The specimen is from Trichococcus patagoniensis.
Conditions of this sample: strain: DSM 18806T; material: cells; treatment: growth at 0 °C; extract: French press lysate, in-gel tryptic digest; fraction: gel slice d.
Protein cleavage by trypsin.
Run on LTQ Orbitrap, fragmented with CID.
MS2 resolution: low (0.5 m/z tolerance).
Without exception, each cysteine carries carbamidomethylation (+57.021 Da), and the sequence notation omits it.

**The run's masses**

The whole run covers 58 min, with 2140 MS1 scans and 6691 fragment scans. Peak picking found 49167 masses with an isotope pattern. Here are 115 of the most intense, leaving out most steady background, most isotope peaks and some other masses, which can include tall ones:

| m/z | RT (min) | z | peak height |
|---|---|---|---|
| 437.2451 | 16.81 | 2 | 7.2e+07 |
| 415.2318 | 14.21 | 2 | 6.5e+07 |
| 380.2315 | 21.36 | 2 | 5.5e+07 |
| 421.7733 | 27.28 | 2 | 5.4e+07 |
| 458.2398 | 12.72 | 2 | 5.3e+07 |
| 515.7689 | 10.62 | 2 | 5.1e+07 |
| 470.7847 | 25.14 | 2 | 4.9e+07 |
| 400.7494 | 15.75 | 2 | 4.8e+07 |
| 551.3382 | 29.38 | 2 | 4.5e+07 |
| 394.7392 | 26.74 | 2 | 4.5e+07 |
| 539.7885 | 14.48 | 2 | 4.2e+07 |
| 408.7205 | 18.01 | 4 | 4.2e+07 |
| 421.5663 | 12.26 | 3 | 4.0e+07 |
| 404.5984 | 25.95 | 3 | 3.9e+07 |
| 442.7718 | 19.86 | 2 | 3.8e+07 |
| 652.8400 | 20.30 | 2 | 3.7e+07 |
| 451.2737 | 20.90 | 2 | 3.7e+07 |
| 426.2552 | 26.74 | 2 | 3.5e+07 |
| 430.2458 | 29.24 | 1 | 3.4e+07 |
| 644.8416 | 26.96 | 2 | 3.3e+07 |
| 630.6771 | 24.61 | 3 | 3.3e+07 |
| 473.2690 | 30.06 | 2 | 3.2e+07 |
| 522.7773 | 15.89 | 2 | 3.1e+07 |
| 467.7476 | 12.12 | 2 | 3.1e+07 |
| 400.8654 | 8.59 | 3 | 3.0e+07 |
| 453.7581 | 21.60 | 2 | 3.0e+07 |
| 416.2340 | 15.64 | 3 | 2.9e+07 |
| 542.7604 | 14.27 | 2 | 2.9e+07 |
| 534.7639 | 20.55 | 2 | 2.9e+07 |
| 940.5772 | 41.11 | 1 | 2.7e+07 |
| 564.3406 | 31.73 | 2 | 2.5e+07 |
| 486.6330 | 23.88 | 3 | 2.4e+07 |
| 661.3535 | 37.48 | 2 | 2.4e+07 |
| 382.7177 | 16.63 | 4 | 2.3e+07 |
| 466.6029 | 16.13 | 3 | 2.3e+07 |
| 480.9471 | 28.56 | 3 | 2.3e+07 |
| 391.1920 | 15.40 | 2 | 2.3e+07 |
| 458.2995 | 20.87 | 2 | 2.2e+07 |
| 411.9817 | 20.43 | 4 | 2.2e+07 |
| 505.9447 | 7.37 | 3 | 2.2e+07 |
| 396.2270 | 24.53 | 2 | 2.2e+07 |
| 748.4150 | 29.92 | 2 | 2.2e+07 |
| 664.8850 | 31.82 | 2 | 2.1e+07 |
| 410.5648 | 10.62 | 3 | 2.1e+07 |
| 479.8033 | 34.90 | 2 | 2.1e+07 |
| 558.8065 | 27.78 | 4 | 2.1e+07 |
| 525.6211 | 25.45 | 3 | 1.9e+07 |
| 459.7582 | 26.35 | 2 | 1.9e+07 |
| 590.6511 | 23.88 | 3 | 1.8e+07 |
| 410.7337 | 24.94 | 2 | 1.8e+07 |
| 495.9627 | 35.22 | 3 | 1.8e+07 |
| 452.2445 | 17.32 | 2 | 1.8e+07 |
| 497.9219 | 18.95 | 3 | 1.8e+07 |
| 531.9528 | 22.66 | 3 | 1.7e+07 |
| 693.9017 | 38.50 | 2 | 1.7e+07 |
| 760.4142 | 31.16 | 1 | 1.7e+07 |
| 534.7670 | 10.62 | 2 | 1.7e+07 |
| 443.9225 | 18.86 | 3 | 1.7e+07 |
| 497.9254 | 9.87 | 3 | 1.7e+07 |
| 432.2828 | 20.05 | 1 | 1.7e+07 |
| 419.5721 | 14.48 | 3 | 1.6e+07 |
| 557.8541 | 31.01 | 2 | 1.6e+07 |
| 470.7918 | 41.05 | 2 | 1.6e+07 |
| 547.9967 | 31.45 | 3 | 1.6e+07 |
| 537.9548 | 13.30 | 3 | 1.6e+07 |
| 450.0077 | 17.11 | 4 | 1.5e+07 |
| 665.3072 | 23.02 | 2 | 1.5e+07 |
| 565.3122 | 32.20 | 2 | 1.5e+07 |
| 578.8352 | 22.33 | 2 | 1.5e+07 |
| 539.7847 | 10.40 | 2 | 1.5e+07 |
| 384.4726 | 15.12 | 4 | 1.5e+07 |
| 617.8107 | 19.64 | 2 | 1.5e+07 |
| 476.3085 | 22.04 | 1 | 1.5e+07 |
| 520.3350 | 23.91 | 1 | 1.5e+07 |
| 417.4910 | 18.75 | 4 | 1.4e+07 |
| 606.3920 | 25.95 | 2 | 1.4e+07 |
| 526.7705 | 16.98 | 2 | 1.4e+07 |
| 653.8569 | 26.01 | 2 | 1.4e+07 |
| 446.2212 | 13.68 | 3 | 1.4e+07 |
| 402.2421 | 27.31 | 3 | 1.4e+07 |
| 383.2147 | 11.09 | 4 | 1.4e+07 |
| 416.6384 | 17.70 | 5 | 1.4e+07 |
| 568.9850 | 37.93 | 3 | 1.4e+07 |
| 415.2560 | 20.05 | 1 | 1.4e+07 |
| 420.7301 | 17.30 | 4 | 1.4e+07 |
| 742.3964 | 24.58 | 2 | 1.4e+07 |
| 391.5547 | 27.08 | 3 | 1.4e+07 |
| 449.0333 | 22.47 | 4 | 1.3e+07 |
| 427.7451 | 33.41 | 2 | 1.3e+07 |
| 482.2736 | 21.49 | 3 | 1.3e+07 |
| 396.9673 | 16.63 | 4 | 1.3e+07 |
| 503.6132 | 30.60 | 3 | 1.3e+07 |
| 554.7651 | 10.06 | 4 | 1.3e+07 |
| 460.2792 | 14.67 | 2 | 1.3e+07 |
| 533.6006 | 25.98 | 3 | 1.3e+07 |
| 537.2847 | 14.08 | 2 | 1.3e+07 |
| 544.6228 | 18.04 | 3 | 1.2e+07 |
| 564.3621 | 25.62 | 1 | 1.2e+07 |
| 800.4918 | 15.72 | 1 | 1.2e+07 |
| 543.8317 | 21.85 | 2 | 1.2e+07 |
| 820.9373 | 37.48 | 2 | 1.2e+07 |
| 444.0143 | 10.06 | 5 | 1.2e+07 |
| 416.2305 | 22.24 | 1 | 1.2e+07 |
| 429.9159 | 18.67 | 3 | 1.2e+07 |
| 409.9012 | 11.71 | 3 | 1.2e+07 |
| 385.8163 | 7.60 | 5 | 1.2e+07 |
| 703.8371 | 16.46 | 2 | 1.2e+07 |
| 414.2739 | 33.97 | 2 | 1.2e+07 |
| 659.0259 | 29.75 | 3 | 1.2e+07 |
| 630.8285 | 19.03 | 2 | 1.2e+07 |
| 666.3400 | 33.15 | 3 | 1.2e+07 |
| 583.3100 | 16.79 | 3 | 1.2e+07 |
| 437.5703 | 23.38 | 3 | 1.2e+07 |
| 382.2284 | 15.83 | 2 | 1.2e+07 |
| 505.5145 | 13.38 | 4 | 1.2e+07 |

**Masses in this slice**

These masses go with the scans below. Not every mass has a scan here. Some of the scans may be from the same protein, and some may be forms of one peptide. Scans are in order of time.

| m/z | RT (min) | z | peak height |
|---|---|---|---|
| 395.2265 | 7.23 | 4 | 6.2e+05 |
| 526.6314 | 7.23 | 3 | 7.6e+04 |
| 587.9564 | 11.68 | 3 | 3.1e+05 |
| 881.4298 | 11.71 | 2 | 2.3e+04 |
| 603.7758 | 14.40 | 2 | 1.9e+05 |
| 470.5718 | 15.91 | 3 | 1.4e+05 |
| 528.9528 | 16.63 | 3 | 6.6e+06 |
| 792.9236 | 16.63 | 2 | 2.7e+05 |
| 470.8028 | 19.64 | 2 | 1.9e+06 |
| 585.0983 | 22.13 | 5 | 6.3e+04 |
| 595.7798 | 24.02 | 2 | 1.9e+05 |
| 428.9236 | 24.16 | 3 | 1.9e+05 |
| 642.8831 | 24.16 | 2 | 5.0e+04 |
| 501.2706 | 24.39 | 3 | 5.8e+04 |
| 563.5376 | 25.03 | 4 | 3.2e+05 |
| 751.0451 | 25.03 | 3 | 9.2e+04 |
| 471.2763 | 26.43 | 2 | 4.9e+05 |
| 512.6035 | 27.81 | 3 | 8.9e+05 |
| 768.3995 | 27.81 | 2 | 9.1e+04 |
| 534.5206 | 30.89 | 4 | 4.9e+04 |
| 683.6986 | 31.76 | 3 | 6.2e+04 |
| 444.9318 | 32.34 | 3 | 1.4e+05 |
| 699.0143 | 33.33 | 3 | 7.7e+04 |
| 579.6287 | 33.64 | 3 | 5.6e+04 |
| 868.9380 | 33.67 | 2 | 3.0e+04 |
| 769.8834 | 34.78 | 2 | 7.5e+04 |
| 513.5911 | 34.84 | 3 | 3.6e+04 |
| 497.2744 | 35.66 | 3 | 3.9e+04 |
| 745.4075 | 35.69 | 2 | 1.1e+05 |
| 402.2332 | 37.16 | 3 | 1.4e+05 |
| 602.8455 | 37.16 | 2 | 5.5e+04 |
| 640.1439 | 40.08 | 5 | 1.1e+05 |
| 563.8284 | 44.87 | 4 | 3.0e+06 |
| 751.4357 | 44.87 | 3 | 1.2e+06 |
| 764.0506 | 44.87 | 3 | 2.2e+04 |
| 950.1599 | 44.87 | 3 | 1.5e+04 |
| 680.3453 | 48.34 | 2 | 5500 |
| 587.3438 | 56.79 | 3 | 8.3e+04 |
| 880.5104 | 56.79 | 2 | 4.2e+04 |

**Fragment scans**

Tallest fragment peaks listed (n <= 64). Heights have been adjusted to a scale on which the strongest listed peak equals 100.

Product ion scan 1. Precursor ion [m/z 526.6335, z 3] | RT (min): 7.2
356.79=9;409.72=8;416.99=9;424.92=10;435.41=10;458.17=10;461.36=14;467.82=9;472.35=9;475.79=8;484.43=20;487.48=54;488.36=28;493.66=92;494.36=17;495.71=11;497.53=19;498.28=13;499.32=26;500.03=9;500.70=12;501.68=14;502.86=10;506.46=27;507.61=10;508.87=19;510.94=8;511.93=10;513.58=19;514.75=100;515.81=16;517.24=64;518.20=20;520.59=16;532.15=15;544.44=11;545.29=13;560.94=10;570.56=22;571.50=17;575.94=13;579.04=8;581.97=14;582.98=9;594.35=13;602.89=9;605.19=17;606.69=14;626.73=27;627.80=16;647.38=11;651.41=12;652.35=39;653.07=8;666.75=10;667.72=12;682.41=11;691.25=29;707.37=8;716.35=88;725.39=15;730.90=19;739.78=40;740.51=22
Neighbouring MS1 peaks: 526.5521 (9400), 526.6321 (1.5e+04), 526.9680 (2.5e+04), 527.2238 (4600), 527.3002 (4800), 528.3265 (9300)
Likeliest peptide: VPELHKNNTGAAAKK, 0.99
Protein: Glycine zipper family protein (C8U37_10576, A0A2T5IMX6)
Annotation:
545.29: y_6
570.56: y_11(2+)
739.78: y_14(2+) +PEL
493.66: y_14(3+)
517.24: b_9(2+)
652.35: b_13(2+)
716.35: b_14(2+) +K

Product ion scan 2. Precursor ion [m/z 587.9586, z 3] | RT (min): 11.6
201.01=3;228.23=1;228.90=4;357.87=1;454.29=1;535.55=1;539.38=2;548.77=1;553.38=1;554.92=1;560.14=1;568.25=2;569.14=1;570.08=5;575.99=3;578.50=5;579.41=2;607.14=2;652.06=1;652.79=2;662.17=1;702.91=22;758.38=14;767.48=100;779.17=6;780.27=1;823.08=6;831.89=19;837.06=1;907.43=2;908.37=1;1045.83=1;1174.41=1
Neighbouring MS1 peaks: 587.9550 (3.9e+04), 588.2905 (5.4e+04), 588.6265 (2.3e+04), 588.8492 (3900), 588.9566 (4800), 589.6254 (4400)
Likeliest peptide: VEETEPGIKGDTASGGSK, 0.99
Protein: Elongation factor P (efp, A0A2T5IKH2)
Annotation:
607.14: y_7
779.17: y_9 +GD
1174.41: y_13
652.79: y_14(2+) +E
702.91: y_15(2+) +T
767.48: y_16(2+) +E
831.89: y_17(2+) +E
228.90: b_2 +VE
758.38: y_16-H2O(2+)
570.08: b_5-H2O
201.01: a_2
780.27: y_9 M+1

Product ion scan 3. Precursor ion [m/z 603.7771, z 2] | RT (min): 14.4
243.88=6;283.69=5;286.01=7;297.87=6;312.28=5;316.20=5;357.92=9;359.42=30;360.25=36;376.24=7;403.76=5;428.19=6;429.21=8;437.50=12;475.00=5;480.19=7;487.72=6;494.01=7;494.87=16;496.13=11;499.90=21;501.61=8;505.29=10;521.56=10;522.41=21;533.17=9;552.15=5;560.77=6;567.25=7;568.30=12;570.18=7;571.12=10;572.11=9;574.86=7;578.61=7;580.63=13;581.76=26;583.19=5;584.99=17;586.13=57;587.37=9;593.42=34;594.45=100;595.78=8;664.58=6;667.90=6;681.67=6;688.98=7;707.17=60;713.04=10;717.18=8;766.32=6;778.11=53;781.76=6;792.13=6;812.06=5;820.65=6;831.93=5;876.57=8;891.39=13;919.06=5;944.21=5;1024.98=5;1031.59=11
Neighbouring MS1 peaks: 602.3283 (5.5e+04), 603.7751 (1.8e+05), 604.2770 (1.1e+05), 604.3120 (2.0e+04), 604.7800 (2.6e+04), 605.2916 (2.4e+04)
Likeliest peptide: ADELANAM(ox)EAR, 0.99
Protein: Energy-coupling factor transporter transmembrane protein EcfT (ecfT, A0A2T5IHJ6)
Annotation:
593.42: y_5
707.17: y_6 +N
778.11: y_7 +A
891.39: y_8 +L
568.30: y_10(2+) +DE
316.20: b_3 +ADE
429.21: b_4 +L
499.90: b_5 +A
944.21: b_9-NH3
594.45: prec-H2O(2+)

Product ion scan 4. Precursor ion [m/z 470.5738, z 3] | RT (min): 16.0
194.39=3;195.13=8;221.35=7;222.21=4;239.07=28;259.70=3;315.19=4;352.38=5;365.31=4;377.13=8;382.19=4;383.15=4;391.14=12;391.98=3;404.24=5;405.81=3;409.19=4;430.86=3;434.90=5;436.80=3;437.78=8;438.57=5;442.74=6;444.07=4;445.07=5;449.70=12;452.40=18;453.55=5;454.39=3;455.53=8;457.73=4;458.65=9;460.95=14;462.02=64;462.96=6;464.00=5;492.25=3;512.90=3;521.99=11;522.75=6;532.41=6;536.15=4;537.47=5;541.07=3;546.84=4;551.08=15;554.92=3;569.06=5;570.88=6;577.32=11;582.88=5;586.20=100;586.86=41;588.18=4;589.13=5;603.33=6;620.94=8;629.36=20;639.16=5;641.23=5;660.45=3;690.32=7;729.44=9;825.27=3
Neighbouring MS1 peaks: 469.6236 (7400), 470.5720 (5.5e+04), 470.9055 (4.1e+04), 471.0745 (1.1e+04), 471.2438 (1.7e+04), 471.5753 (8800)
Likeliest peptide: THPGEVCPAKWK, 0.99
Protein: Alkyl hydroperoxide reductase C (C8U37_1081, A0A2T5IKS8)
Annotation:
460.95: y_3 +KWK
629.36: y_5 +PA
586.20: y_10(2+)
239.07: b_2 +TH
521.99: b_5 +PGE
620.94: b_6 +V
577.32: y_10-H2O(2+)
391.14: b_7(2+) or y_10(3+)

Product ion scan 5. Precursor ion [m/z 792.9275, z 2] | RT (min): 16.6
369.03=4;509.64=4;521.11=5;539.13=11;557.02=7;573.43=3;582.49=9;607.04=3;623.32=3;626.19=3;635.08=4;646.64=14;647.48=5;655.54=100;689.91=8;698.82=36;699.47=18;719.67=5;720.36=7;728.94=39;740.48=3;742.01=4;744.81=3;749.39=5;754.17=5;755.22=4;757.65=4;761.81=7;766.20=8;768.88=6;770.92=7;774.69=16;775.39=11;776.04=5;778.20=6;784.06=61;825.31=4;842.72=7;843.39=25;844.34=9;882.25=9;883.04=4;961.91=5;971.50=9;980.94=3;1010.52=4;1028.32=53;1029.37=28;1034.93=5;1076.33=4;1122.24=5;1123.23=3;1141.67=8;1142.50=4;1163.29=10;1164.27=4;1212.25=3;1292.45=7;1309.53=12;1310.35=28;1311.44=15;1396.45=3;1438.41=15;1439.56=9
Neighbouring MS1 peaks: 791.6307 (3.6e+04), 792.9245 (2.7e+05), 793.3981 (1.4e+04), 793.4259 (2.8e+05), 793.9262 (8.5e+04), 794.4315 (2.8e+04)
Likeliest peptide: STSPALGKGYNSFKK, 0.99
Protein: Small ribosomal subunit protein uS12 (rpsL, A0A2T5IPA5)
Annotation:
623.32: y_5
843.39: y_7 +GY
971.50: y_8 +K
1028.32: y_9 +G
1309.53: y_12 +PAL
1396.45: y_13 +S
698.82: y_13(2+)
749.39: y_14(2+) +T
557.02: b_6
1076.33: b_11
1163.29: b_12 +S
1310.35: b_13 +F
1438.41: b_14 +K
825.31: y_7-H2O
539.13: b_6-H2O
655.54: y_12(2+) or b_13(2+)
784.06: prec-H2O(2+)
844.34: y_7 M+1
1029.37: y_9 M+1
1164.27: b_12 M+1
1311.44: b_13 M+1
1439.56: b_14 M+1

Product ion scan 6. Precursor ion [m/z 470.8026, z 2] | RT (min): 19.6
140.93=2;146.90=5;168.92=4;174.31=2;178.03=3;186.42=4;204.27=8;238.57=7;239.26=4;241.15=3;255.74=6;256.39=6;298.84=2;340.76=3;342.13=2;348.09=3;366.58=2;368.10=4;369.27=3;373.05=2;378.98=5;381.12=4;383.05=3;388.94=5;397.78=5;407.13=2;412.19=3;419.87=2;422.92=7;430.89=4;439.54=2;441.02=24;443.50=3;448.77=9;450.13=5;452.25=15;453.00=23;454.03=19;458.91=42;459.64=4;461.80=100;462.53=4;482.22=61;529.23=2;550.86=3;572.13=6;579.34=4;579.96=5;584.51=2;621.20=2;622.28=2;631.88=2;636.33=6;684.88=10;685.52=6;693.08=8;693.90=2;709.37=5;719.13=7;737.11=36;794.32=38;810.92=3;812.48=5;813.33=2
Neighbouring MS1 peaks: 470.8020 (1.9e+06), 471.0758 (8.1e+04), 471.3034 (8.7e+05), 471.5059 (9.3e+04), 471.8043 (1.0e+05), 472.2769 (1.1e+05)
Likeliest peptide: VRLLPGTGK, 0.99
Protein: Small ribosomal subunit protein uS9 (rpsI, A0A2T5IHG6)
Annotation:
146.90: y_1 +K
204.27: y_2 +G
458.91: y_5 +PGT
572.13: y_6 +L
482.22: b_4
579.34: b_5 +P
636.33: b_6 +G
737.11: b_7 +T
794.32: b_8 +G
441.02: y_5-H2O
461.80: prec-H2O(2+)

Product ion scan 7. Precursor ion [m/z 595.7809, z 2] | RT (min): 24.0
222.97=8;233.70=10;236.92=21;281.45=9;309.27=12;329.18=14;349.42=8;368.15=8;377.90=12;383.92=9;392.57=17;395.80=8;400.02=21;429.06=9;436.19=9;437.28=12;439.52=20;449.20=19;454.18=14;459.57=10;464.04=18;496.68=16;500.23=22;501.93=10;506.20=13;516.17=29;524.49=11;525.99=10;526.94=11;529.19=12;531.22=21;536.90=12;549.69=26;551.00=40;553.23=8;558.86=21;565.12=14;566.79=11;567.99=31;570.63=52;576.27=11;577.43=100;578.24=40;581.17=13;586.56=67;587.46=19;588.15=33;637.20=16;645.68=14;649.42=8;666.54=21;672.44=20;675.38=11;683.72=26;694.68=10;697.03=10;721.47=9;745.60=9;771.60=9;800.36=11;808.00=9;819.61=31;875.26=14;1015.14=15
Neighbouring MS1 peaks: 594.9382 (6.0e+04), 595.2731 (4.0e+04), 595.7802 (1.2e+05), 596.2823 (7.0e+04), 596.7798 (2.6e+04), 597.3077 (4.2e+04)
Relative to scan 3, the neutral mass is about 15.99 Da lighter. Shared peaks include that scan's b_4 and b_5. Shifted by that mass: that scan's y_5 to 577.43, y_8 to 875.26.
Likeliest peptide: ADELANAMEAR, 0.95
Protein: Energy-coupling factor transporter transmembrane protein EcfT (ecfT, A0A2T5IHJ6)
Annotation:
506.20: y_4
577.43: y_5 +A
875.26: y_8 +LAN
429.06: b_4
500.23: b_5 +A
586.56: prec-H2O(2+)
578.24: y_5 M+1

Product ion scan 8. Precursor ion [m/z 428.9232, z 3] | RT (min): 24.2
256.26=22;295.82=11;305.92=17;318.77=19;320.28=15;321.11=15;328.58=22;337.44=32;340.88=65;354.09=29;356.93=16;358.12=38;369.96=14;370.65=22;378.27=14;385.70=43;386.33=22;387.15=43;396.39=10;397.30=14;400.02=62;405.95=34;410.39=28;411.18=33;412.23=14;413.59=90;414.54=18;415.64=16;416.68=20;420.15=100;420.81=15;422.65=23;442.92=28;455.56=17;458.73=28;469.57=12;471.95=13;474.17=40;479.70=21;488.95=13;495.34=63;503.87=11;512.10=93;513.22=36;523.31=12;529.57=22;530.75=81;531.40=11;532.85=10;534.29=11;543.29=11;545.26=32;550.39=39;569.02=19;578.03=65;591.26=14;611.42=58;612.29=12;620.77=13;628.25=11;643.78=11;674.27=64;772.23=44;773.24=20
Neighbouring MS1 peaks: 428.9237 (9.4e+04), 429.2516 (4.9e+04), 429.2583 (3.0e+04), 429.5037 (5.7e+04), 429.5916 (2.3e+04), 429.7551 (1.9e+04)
Likeliest peptide: KVNAVVEAVDIK, 0.99
Protein: PTS system IIB component (Gat family) (C8U37_110107, A0A2T5IK50)
Annotation:
474.17: y_4
545.26: y_5 +A
674.27: y_6 +E
337.44: y_6(2+)
387.15: y_7(2+) +V
529.57: y_10(2+) +NAV
512.10: b_5
611.42: b_6 +V
370.65: b_7(2+) +E
612.29: b_6 M+1

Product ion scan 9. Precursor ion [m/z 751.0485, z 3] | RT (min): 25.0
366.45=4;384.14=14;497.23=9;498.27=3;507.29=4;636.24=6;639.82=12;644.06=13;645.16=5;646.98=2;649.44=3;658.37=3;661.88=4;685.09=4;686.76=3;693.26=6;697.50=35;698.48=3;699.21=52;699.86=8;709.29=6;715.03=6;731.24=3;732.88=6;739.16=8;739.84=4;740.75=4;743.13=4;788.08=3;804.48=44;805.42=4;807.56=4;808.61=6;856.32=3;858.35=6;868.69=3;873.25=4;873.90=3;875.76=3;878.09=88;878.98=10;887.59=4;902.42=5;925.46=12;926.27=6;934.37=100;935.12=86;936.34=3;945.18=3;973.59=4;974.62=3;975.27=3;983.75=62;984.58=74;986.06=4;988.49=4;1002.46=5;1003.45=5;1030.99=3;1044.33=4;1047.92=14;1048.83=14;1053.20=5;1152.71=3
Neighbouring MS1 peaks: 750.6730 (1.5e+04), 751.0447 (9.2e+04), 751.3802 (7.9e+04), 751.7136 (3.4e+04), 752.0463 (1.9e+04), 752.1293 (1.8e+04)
Likeliest peptide: GVKVLFVDDNQREDETGTTK, 0.99
Protein: DeoR family transcriptional regulator (C8U37_11530, A0A2T5IGK1)
Annotation:
507.29: y_5
636.24: y_6 +E
639.82: y_11(2+)
697.50: y_12(2+) +D
804.48: y_14(2+) +VD
878.09: y_15(2+) +F
934.37: y_16(2+) +L
983.75: y_17(2+) +V
1047.92: y_18(2+) +K
699.21: y_18(3+)
384.14: b_4
497.23: b_5 +L
858.35: b_8 +FVD
1002.46: b_18(2+)
925.46: y_16-H2O(2+)
498.27: b_5 M+1

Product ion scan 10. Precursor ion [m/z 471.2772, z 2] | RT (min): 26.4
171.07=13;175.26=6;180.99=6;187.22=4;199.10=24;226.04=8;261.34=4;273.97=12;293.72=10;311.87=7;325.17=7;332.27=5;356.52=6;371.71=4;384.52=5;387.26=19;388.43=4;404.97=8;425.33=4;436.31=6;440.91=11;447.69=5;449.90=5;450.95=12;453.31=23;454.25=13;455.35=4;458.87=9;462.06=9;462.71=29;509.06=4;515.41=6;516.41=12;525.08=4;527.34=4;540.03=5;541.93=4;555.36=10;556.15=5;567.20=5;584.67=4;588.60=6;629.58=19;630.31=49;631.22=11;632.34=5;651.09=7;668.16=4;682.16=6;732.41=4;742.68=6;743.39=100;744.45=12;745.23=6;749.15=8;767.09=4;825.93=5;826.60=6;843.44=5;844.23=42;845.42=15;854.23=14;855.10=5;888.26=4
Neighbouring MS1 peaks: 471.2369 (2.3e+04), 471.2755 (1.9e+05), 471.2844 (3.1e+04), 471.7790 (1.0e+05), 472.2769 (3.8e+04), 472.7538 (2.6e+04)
Likeliest peptide: PTINQ(deam)LVR, 0.60 or PTIN(deam)QLVR, 0.40
Protein: Small ribosomal subunit protein uS12 (rpsL, A0A2T5IPA5)
Annotation for the first candidate:
175.26: y_1 +R
273.97: y_2 +V
387.26: y_3 +L
516.41: y_4 +Q(deam)
630.31: y_5 +N
743.39: y_6 +I
844.23: y_7 +T
199.10: b_2 +PT
555.36: b_5 +INQ(deam)
826.60: y_7-H2O
180.99: b_2-H2O
171.07: a_2
462.06: prec-H2O(2+)
388.43: y_3 M+1
631.22: y_5 M+1
744.45: y_6 M+1
845.42: y_7 M+1

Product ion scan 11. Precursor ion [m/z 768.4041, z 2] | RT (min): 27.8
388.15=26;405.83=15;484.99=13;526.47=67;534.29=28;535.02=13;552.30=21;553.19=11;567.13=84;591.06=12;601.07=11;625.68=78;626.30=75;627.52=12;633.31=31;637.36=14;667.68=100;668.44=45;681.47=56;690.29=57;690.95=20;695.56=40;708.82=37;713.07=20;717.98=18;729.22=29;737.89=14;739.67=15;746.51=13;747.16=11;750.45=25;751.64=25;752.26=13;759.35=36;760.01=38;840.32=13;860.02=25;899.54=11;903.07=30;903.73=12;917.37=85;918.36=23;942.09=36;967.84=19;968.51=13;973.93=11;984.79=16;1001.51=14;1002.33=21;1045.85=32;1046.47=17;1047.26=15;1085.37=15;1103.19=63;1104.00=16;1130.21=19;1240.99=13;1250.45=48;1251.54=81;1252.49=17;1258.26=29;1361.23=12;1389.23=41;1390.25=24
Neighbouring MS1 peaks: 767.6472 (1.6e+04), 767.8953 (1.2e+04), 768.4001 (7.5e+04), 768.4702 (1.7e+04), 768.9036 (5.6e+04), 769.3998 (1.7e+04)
Likeliest peptide: GVEFGEGNIVKQMK, 0.99
Protein: Energy-coupling factor transporter transmembrane protein EcfT (ecfT, A0A2T5IHJ6)
Annotation:
405.83: y_3 +QMK
534.29: y_4 +K
633.31: y_5 +V
860.02: y_7 +NI
917.37: y_8 +G
1046.47: y_9 +E
1103.19: y_10 +G
552.30: y_10(2+)
1250.45: y_11 +F
625.68: y_11(2+)
690.29: y_12(2+) +E
739.67: y_13(2+) +V
903.07: b_9
1002.33: b_10 +V
1130.21: b_11 +K
1258.26: b_12 +Q
1389.23: b_13 +M
729.22: y_6-NH3
1085.37: y_10-H2O
601.07: b_6-H2O
591.06: a_6
759.35: prec-H2O(2+)
760.01: prec-NH3(2+)
918.36: y_8 M+1
1104.00: y_10 M+1
1390.25: b_13 M+1

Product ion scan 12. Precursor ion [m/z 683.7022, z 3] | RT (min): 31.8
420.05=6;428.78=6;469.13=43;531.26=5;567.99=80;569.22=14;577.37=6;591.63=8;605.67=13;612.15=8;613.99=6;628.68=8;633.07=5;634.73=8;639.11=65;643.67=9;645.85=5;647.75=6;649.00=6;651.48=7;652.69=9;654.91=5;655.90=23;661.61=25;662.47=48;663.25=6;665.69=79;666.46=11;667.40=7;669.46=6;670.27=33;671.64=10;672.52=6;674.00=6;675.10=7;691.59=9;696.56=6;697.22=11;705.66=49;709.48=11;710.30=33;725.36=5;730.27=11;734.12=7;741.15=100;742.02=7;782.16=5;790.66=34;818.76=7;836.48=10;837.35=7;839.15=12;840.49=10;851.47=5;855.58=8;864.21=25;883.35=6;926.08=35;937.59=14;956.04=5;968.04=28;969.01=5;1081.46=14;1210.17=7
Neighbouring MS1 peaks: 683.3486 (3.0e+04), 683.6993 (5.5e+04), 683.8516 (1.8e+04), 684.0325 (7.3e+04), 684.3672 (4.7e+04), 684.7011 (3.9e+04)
Likeliest peptide: VVTINKEALLEEAAVM(ox)M(ox)R, 0.99
Protein: Acetoin utilization protein AcuB (C8U37_106104, A0A2T5IMC1)
Annotation:
469.13: y_3 +M(ox)M(ox)R
567.99: y_4 +V
639.11: y_5 +A
710.30: y_6 +A
839.15: y_7 +E
420.05: y_7(2+)
968.04: y_8 +E
633.07: y_11(2+) +ALL
818.76: y_14(2+) +NKE
926.08: y_16(2+) +TI
605.67: b_11(2+)
670.27: b_12(2+) +E
705.66: b_13(2+) +A
741.15: b_14(2+) +A
790.66: b_15(2+) +V
864.21: b_16(2+) +M(ox)
1081.46: b_10 or y_9
969.01: y_8 M+1

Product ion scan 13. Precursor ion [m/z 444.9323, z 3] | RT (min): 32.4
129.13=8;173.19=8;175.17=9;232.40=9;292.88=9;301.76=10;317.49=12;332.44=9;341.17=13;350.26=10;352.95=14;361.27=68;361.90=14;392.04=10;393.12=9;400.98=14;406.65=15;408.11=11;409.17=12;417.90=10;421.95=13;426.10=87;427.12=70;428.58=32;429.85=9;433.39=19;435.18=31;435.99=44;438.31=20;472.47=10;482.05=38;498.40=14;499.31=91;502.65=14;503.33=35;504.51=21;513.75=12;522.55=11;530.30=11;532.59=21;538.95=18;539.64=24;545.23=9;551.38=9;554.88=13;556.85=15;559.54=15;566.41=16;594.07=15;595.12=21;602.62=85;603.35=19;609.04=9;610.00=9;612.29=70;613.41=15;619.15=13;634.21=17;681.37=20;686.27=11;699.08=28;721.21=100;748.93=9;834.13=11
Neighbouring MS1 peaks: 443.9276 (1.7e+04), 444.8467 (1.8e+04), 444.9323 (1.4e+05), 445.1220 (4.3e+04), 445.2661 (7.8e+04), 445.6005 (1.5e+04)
Likeliest peptide: KGLSLISMMKPK, 0.99
Protein: Tyrosine-protein kinase CpsD (C8U37_102132, A0A2T5IQE0)
Annotation:
503.33: y_4
634.21: y_5 +M
721.21: y_6 +S
361.27: y_6(2+)
417.90: y_7(2+) +I
602.62: y_11(2+)
499.31: b_5
612.29: b_6 +I
350.26: b_7(2+) +S
545.23: b_10(2+) +MMK
613.41: b_6 M+1

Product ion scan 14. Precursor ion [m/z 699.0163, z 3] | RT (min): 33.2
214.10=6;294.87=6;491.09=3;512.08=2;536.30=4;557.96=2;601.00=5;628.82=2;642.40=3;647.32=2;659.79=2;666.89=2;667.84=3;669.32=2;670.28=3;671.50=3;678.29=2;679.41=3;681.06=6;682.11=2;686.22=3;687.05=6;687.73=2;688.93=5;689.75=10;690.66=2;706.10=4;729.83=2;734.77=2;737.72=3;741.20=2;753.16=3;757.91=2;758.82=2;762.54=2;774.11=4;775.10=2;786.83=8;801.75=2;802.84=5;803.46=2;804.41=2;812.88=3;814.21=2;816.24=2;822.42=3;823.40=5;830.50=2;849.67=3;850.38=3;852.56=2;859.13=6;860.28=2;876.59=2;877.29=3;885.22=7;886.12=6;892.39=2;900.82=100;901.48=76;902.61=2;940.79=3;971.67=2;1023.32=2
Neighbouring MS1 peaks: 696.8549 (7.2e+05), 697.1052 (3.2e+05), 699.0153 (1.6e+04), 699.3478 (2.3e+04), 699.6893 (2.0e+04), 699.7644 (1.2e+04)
Likeliest peptide: FM(ox)PVGPISYYEAGQTKYK, 0.90
Protein: Cell fate regulator YaaT (PSP1 superfamily) (C8U37_11617, A0A2T5IFQ9)
Annotation:
669.32: y_11(2+)
900.82: y_16(2+)
491.09: b_4

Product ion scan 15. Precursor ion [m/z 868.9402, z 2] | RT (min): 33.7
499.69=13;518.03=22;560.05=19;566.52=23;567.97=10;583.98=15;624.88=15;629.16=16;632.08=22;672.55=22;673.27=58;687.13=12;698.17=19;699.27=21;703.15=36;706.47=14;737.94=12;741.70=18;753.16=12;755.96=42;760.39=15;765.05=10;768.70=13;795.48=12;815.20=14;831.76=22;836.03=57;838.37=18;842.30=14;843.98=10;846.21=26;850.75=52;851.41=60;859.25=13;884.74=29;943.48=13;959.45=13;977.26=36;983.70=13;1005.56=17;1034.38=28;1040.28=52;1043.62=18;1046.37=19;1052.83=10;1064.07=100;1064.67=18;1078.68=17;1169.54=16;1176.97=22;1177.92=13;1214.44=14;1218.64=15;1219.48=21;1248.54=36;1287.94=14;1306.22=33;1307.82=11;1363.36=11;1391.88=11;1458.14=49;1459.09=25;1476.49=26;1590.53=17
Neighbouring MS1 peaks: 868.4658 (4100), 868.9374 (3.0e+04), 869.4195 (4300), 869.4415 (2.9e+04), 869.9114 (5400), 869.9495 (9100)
Likeliest peptide: IIDFALSNCANSGINK, 0.99
Protein: Nucleotidyltransferase-like protein (C8U37_105118, A0A2T5IN68)
Annotation:
518.03: y_5
632.08: y_6 +N
703.15: y_7 +A
977.26: y_9 +NC
1064.07: y_10 +S
1248.54: y_12 +AL
624.88: y_12(2+)
698.17: y_13(2+) +F
755.96: y_14(2+) +D
560.05: b_5
673.27: b_6 +L
760.39: b_7 +S
1034.38: b_9 +NC
1219.48: b_11 +AN
1306.22: b_12 +S
1363.36: b_13 +G
1476.49: b_14 +I
1590.53: b_15 +N
846.21: y_8-NH3 or a_8

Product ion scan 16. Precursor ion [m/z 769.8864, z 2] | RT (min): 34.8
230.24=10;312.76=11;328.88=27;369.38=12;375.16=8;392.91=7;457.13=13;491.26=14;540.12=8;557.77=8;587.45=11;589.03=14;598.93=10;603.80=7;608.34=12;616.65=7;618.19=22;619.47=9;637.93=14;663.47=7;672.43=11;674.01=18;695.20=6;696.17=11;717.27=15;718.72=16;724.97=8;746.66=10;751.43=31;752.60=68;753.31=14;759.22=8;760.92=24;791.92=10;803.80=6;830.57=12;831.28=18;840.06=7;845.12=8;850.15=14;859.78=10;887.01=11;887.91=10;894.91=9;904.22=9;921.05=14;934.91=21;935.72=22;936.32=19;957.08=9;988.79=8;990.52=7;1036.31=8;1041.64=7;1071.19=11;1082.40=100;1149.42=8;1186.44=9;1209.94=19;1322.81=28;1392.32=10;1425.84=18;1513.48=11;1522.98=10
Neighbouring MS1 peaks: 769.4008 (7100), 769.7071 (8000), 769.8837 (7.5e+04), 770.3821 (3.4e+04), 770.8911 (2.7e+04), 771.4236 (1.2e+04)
Likeliest peptide: TNIQFSMVDQDLK, 0.99
Protein: Tyrosine-protein kinase CpsD (C8U37_102132, A0A2T5IQE0)
Annotation:
375.16: y_3 +DLK
618.19: y_5 +DQ
717.27: y_6 +V
1082.40: y_9 +FSM
457.13: b_4
1036.31: b_9
831.28: y_7-NH3
904.22: b_8-NH3
760.92: prec-H2O(2+)

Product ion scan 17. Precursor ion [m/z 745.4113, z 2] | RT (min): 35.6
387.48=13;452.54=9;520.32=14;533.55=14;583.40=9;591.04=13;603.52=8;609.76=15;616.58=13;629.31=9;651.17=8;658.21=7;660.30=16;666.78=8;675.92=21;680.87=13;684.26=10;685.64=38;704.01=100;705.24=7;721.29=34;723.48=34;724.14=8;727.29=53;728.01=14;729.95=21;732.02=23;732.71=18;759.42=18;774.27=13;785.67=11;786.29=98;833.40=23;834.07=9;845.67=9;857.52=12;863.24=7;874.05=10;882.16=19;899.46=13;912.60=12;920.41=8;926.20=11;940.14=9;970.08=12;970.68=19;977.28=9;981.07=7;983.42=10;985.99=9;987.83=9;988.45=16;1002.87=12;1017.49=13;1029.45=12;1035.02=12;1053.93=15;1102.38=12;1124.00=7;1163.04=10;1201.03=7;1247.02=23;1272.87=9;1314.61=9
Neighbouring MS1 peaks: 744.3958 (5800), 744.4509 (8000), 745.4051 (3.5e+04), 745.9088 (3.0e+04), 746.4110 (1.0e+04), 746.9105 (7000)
Likeliest peptide: GITTFALPETAVNR, 0.90
Protein: DeoR family transcriptional regulator (C8U37_11530, A0A2T5IGK1)
Annotation:
786.29: y_7
899.46: y_8 +L
609.76: y_11(2+) +TFA
660.30: y_12(2+) +T
520.32: b_5
1102.38: b_11

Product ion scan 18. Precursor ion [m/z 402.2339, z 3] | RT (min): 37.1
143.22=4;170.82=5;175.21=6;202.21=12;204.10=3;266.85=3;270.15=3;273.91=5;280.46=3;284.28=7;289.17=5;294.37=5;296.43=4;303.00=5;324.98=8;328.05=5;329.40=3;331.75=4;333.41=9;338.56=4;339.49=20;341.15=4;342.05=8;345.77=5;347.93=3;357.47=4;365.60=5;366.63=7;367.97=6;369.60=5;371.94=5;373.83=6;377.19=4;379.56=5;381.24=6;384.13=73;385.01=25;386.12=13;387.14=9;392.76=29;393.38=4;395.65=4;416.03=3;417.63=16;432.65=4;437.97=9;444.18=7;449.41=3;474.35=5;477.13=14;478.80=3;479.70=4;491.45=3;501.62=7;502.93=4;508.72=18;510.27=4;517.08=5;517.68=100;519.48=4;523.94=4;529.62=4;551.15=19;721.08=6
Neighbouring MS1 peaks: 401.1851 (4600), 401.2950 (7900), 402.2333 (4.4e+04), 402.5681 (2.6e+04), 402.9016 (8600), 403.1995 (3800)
Likeliest peptide: GLSLISMMKPK, 0.95
Protein: Tyrosine-protein kinase CpsD (C8U37_102132, A0A2T5IQE0)
Annotation:
517.68: y_9(2+)
508.72: y_9-H2O(2+)
417.63: y_7(2+) or b_8(2+)

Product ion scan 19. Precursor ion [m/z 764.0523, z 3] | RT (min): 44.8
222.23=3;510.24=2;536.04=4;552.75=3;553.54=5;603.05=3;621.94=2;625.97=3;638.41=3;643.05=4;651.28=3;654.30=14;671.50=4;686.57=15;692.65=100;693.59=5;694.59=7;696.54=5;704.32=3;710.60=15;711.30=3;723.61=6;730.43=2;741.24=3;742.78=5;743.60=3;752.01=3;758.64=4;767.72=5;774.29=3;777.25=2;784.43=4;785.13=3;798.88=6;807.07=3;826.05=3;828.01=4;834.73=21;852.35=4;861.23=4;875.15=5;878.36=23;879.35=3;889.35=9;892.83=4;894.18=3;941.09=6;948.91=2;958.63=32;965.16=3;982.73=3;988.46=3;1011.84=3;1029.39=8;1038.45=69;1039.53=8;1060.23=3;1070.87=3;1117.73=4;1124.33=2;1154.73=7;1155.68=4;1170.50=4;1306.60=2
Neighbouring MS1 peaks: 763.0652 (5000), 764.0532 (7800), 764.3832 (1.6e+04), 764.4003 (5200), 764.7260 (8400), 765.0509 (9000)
Likeliest peptide: TLCCSTFLGDFVPVSIKM(ox)AK, 0.99
Protein: Cell fate regulator YaaT (PSP1 superfamily) (C8U37_11617, A0A2T5IFQ9)
Annotation:
889.35: y_8
625.97: y_11(2+) +DFV
654.30: y_12(2+) +G
710.60: y_13(2+) +L
878.36: y_16(2+) +STF
958.63: y_17(2+) +C
1038.45: y_18(2+) +C
723.61: b_6
692.65: b_12-H2O(2+)

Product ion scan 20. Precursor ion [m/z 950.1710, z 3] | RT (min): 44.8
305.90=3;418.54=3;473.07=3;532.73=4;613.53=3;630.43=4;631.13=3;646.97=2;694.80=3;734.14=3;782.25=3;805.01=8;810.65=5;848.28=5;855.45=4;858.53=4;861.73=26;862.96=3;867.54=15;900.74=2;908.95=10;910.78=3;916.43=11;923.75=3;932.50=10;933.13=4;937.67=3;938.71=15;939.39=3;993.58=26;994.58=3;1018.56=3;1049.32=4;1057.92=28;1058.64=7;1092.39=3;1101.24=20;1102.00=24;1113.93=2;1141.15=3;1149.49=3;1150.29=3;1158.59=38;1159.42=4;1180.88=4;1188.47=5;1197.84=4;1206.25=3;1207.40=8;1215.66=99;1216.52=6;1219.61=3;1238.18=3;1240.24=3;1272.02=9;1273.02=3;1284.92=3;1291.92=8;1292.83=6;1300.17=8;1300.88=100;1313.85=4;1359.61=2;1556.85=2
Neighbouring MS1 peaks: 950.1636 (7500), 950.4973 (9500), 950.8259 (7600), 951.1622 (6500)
Likeliest peptide: TFGLNNSEGLTTLLTSPDKEAADVINK, 0.90
Protein: Tyrosine-protein kinase CpsD (C8U37_102132, A0A2T5IQE0)
Annotation:
908.95: y_17(2+)
993.58: y_19(2+) +GL
1057.92: y_20(2+) +E
1102.00: y_21(2+) +S
1158.59: y_22(2+) +N
1215.66: y_23(2+) +N
1272.02: y_24(2+) +L
1300.88: y_25(2+) +G
867.54: y_25(3+)
916.43: y_26(3+) +F
1238.18: b_24(2+)

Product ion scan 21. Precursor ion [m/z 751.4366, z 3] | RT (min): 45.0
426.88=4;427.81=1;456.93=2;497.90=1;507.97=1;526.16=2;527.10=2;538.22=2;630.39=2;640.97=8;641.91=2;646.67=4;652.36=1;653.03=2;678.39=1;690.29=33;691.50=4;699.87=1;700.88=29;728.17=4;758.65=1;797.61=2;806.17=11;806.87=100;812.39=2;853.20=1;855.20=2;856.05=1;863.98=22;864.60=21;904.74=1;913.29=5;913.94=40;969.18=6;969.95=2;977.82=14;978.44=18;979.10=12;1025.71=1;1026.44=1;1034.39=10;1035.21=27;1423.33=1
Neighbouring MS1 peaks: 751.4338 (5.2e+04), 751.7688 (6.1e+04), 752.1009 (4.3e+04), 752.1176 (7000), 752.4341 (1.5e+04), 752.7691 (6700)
Likeliest peptide: ALLEVDPDFRGPLKAAGLLTR, 0.90
Protein: Small ribosomal subunit protein uS9 (rpsI, A0A2T5IHG6)
Annotation:
806.87: y_15(2+)
863.98: y_16(2+) +D
913.94: y_17(2+) +V
978.44: y_18(2+) +E
1034.39: y_19(2+) +L
690.29: y_19(3+)
426.88: b_4
526.16: b_5 +V
640.97: b_6 +D
427.81: b_4 M+1
641.91: b_6 M+1

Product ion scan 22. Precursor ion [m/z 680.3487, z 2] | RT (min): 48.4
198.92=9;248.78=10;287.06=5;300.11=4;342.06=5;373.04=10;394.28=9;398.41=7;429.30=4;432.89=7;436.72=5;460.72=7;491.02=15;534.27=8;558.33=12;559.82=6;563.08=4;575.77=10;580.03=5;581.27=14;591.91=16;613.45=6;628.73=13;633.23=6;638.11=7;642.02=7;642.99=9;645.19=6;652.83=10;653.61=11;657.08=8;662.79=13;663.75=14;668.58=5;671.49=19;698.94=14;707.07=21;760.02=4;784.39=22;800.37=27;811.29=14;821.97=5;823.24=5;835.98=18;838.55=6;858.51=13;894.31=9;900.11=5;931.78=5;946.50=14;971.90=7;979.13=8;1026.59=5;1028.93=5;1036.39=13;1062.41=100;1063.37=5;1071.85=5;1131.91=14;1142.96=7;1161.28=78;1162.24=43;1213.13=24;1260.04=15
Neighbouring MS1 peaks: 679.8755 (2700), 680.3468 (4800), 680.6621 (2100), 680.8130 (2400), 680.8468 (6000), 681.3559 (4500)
Likeliest peptide: VVVDFFDDYLK, 0.98
Protein: DegV family protein with EDD domain (C8U37_103182, A0A2T5IPP2)
Annotation:
800.37: y_6
1062.41: y_8 +DF
1161.28: y_9 +V
581.27: y_9(2+)
198.92: b_2 +VV
707.07: b_6
671.49: prec-H2O(2+)
1063.37: y_8 M+1
1162.24: y_9 M+1

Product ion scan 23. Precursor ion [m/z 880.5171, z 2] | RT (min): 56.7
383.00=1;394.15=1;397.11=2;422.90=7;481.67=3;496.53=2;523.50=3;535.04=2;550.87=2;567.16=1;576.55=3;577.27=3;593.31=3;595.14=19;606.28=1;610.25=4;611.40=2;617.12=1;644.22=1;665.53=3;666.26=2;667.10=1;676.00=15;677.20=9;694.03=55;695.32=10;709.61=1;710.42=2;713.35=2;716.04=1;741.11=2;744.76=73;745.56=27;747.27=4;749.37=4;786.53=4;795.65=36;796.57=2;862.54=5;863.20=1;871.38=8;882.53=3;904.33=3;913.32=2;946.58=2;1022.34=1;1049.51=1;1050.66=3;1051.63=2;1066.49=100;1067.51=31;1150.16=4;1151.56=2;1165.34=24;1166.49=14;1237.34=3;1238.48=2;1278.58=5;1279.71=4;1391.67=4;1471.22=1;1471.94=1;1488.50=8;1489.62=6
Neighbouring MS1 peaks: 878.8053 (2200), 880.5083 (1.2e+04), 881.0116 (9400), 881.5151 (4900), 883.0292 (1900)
Likeliest peptide: AVTPILVPLFVSSFNR, 0.99
Protein: Energy-coupling factor transporter transmembrane protein EcfT (ecfT, A0A2T5IHJ6)
Annotation:
610.25: y_5
1066.49: y_9
1165.34: y_10 +V
1278.58: y_11 +L
1391.67: y_12 +I
1488.50: y_13 +P
744.76: y_13(2+)
795.65: y_14(2+) +T
595.14: b_6
694.03: b_7 +V
904.33: b_9 +PL
577.27: b_6-H2O
676.00: b_7-H2O
871.38: prec-H2O(2+)
611.40: y_5 M+1
1067.51: y_9 M+1
1166.49: y_10 M+1
1279.71: y_11 M+1
1489.62: y_13 M+1

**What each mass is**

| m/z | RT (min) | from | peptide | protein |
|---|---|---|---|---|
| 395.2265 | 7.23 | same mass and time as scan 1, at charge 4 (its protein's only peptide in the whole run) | VPELHKNNTGAAAKK | Glycine zipper family protein (A0A2T5IMX6) (rests on one peptide) |
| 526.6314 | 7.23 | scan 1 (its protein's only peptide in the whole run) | VPELHKNNTGAAAKK | Glycine zipper family protein (A0A2T5IMX6) (rests on one peptide) |
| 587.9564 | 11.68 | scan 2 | VEETEPGIKGDTASGGSK | efp |
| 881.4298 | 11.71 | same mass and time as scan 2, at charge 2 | VEETEPGIKGDTASGGSK | efp |
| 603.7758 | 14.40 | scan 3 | ADELANAM(ox)EAR | ecfT |
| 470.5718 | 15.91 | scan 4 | THPGEVCPAKWK | Alkyl hydroperoxide reductase C (A0A2T5IKS8) |
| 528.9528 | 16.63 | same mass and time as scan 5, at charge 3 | STSPALGKGYNSFKK | rpsL |
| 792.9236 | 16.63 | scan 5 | STSPALGKGYNSFKK | rpsL |
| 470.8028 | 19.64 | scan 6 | VRLLPGTGK | rpsI |
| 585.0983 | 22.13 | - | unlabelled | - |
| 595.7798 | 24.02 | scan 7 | ADELANAMEAR | ecfT |
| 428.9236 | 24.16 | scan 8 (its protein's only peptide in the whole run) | KVNAVVEAVDIK | PTS system IIB component (Gat family) (A0A2T5IK50) (rests on one peptide) |
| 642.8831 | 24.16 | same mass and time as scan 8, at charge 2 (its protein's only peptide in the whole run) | KVNAVVEAVDIK | PTS system IIB component (Gat family) (A0A2T5IK50) (rests on one peptide) |
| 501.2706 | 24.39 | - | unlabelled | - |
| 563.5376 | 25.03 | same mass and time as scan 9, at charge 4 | GVKVLFVDDNQREDETGTTK | DeoR family transcriptional regulator (A0A2T5IGK1) |
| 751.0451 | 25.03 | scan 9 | GVKVLFVDDNQREDETGTTK | DeoR family transcriptional regulator (A0A2T5IGK1) |
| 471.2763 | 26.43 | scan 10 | PTINQ(deam)LVR (site uncertain) | rpsL |
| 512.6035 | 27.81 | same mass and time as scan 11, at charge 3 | GVEFGEGNIVKQMK | ecfT |
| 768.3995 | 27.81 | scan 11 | GVEFGEGNIVKQMK | ecfT |
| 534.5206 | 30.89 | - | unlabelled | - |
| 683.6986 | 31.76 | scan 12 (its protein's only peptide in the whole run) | VVTINKEALLEEAAVM(ox)M(ox)R | Acetoin utilization protein AcuB (A0A2T5IMC1) (rests on one peptide) |
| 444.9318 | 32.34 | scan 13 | KGLSLISMMKPK | Tyrosine-protein kinase CpsD (A0A2T5IQE0) |
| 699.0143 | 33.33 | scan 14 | FM(ox)PVGPISYYEAGQTKYK | Cell fate regulator YaaT (PSP1 superfamily) (A0A2T5IFQ9) |
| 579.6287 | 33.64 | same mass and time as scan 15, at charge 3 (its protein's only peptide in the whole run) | IIDFALSNCANSGINK | Nucleotidyltransferase-like protein (A0A2T5IN68) (rests on one peptide) |
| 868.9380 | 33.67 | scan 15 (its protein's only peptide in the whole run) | IIDFALSNCANSGINK | Nucleotidyltransferase-like protein (A0A2T5IN68) (rests on one peptide) |
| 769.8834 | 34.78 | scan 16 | TNIQFSMVDQDLK | Tyrosine-protein kinase CpsD (A0A2T5IQE0) |
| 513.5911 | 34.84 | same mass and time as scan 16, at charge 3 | TNIQFSMVDQDLK | Tyrosine-protein kinase CpsD (A0A2T5IQE0) |
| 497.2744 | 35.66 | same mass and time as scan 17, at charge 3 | GITTFALPETAVNR | DeoR family transcriptional regulator (A0A2T5IGK1) |
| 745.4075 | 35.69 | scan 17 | GITTFALPETAVNR | DeoR family transcriptional regulator (A0A2T5IGK1) |
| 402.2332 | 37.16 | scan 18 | GLSLISMMKPK | Tyrosine-protein kinase CpsD (A0A2T5IQE0) |
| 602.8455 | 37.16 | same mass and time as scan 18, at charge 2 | GLSLISMMKPK | Tyrosine-protein kinase CpsD (A0A2T5IQE0) |
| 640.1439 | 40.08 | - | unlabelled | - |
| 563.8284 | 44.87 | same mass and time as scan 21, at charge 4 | ALLEVDPDFRGPLKAAGLLTR | rpsI |
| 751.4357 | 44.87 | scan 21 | ALLEVDPDFRGPLKAAGLLTR | rpsI |
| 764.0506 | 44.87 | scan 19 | TLCCSTFLGDFVPVSIKM(ox)AK | Cell fate regulator YaaT (PSP1 superfamily) (A0A2T5IFQ9) |
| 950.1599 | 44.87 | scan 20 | TFGLNNSEGLTTLLTSPDKEAADVINK | Tyrosine-protein kinase CpsD (A0A2T5IQE0) |
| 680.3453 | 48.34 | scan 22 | VVVDFFDDYLK | DegV family protein with EDD domain (A0A2T5IPP2) |
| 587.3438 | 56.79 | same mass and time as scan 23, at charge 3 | AVTPILVPLFVSSFNR | ecfT |
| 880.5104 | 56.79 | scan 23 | AVTPILVPLFVSSFNR | ecfT |

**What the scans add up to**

- Scans 3, 7, 11 and 23: 3 peptides of Energy-coupling factor transporter transmembrane protein EcfT (ecfT, A0A2T5IHJ6). These scans cover residues 186-226 of its 265 residues.
- Scans 5 and 10: 2 peptides of Small ribosomal subunit protein uS12 (rpsL, A0A2T5IPA5). These scans cover residues 2-9 and 19-33 of its 138 residues.
- Scans 6 and 21: 2 peptides of Small ribosomal subunit protein uS9 (rpsI, A0A2T5IHG6). These scans cover residues 19-27 and 86-106 of its 130 residues.
- Scans 9 and 17: 2 peptides of DeoR family transcriptional regulator (C8U37_11530, A0A2T5IGK1). These scans cover residues 182-195 and 249-268 of its 268 residues.
- Scans 13, 16, 18 and 20: 4 peptides of Tyrosine-protein kinase CpsD (C8U37_102132, A0A2T5IQE0). These scans cover residues 18-29, 41-53 and 99-125 of its 252 residues.
- Scans 14 and 19: 2 peptides of Cell fate regulator YaaT (PSP1 superfamily) (C8U37_11617, A0A2T5IFQ9). These scans cover residues 9-26 and 164-183 of its 263 residues.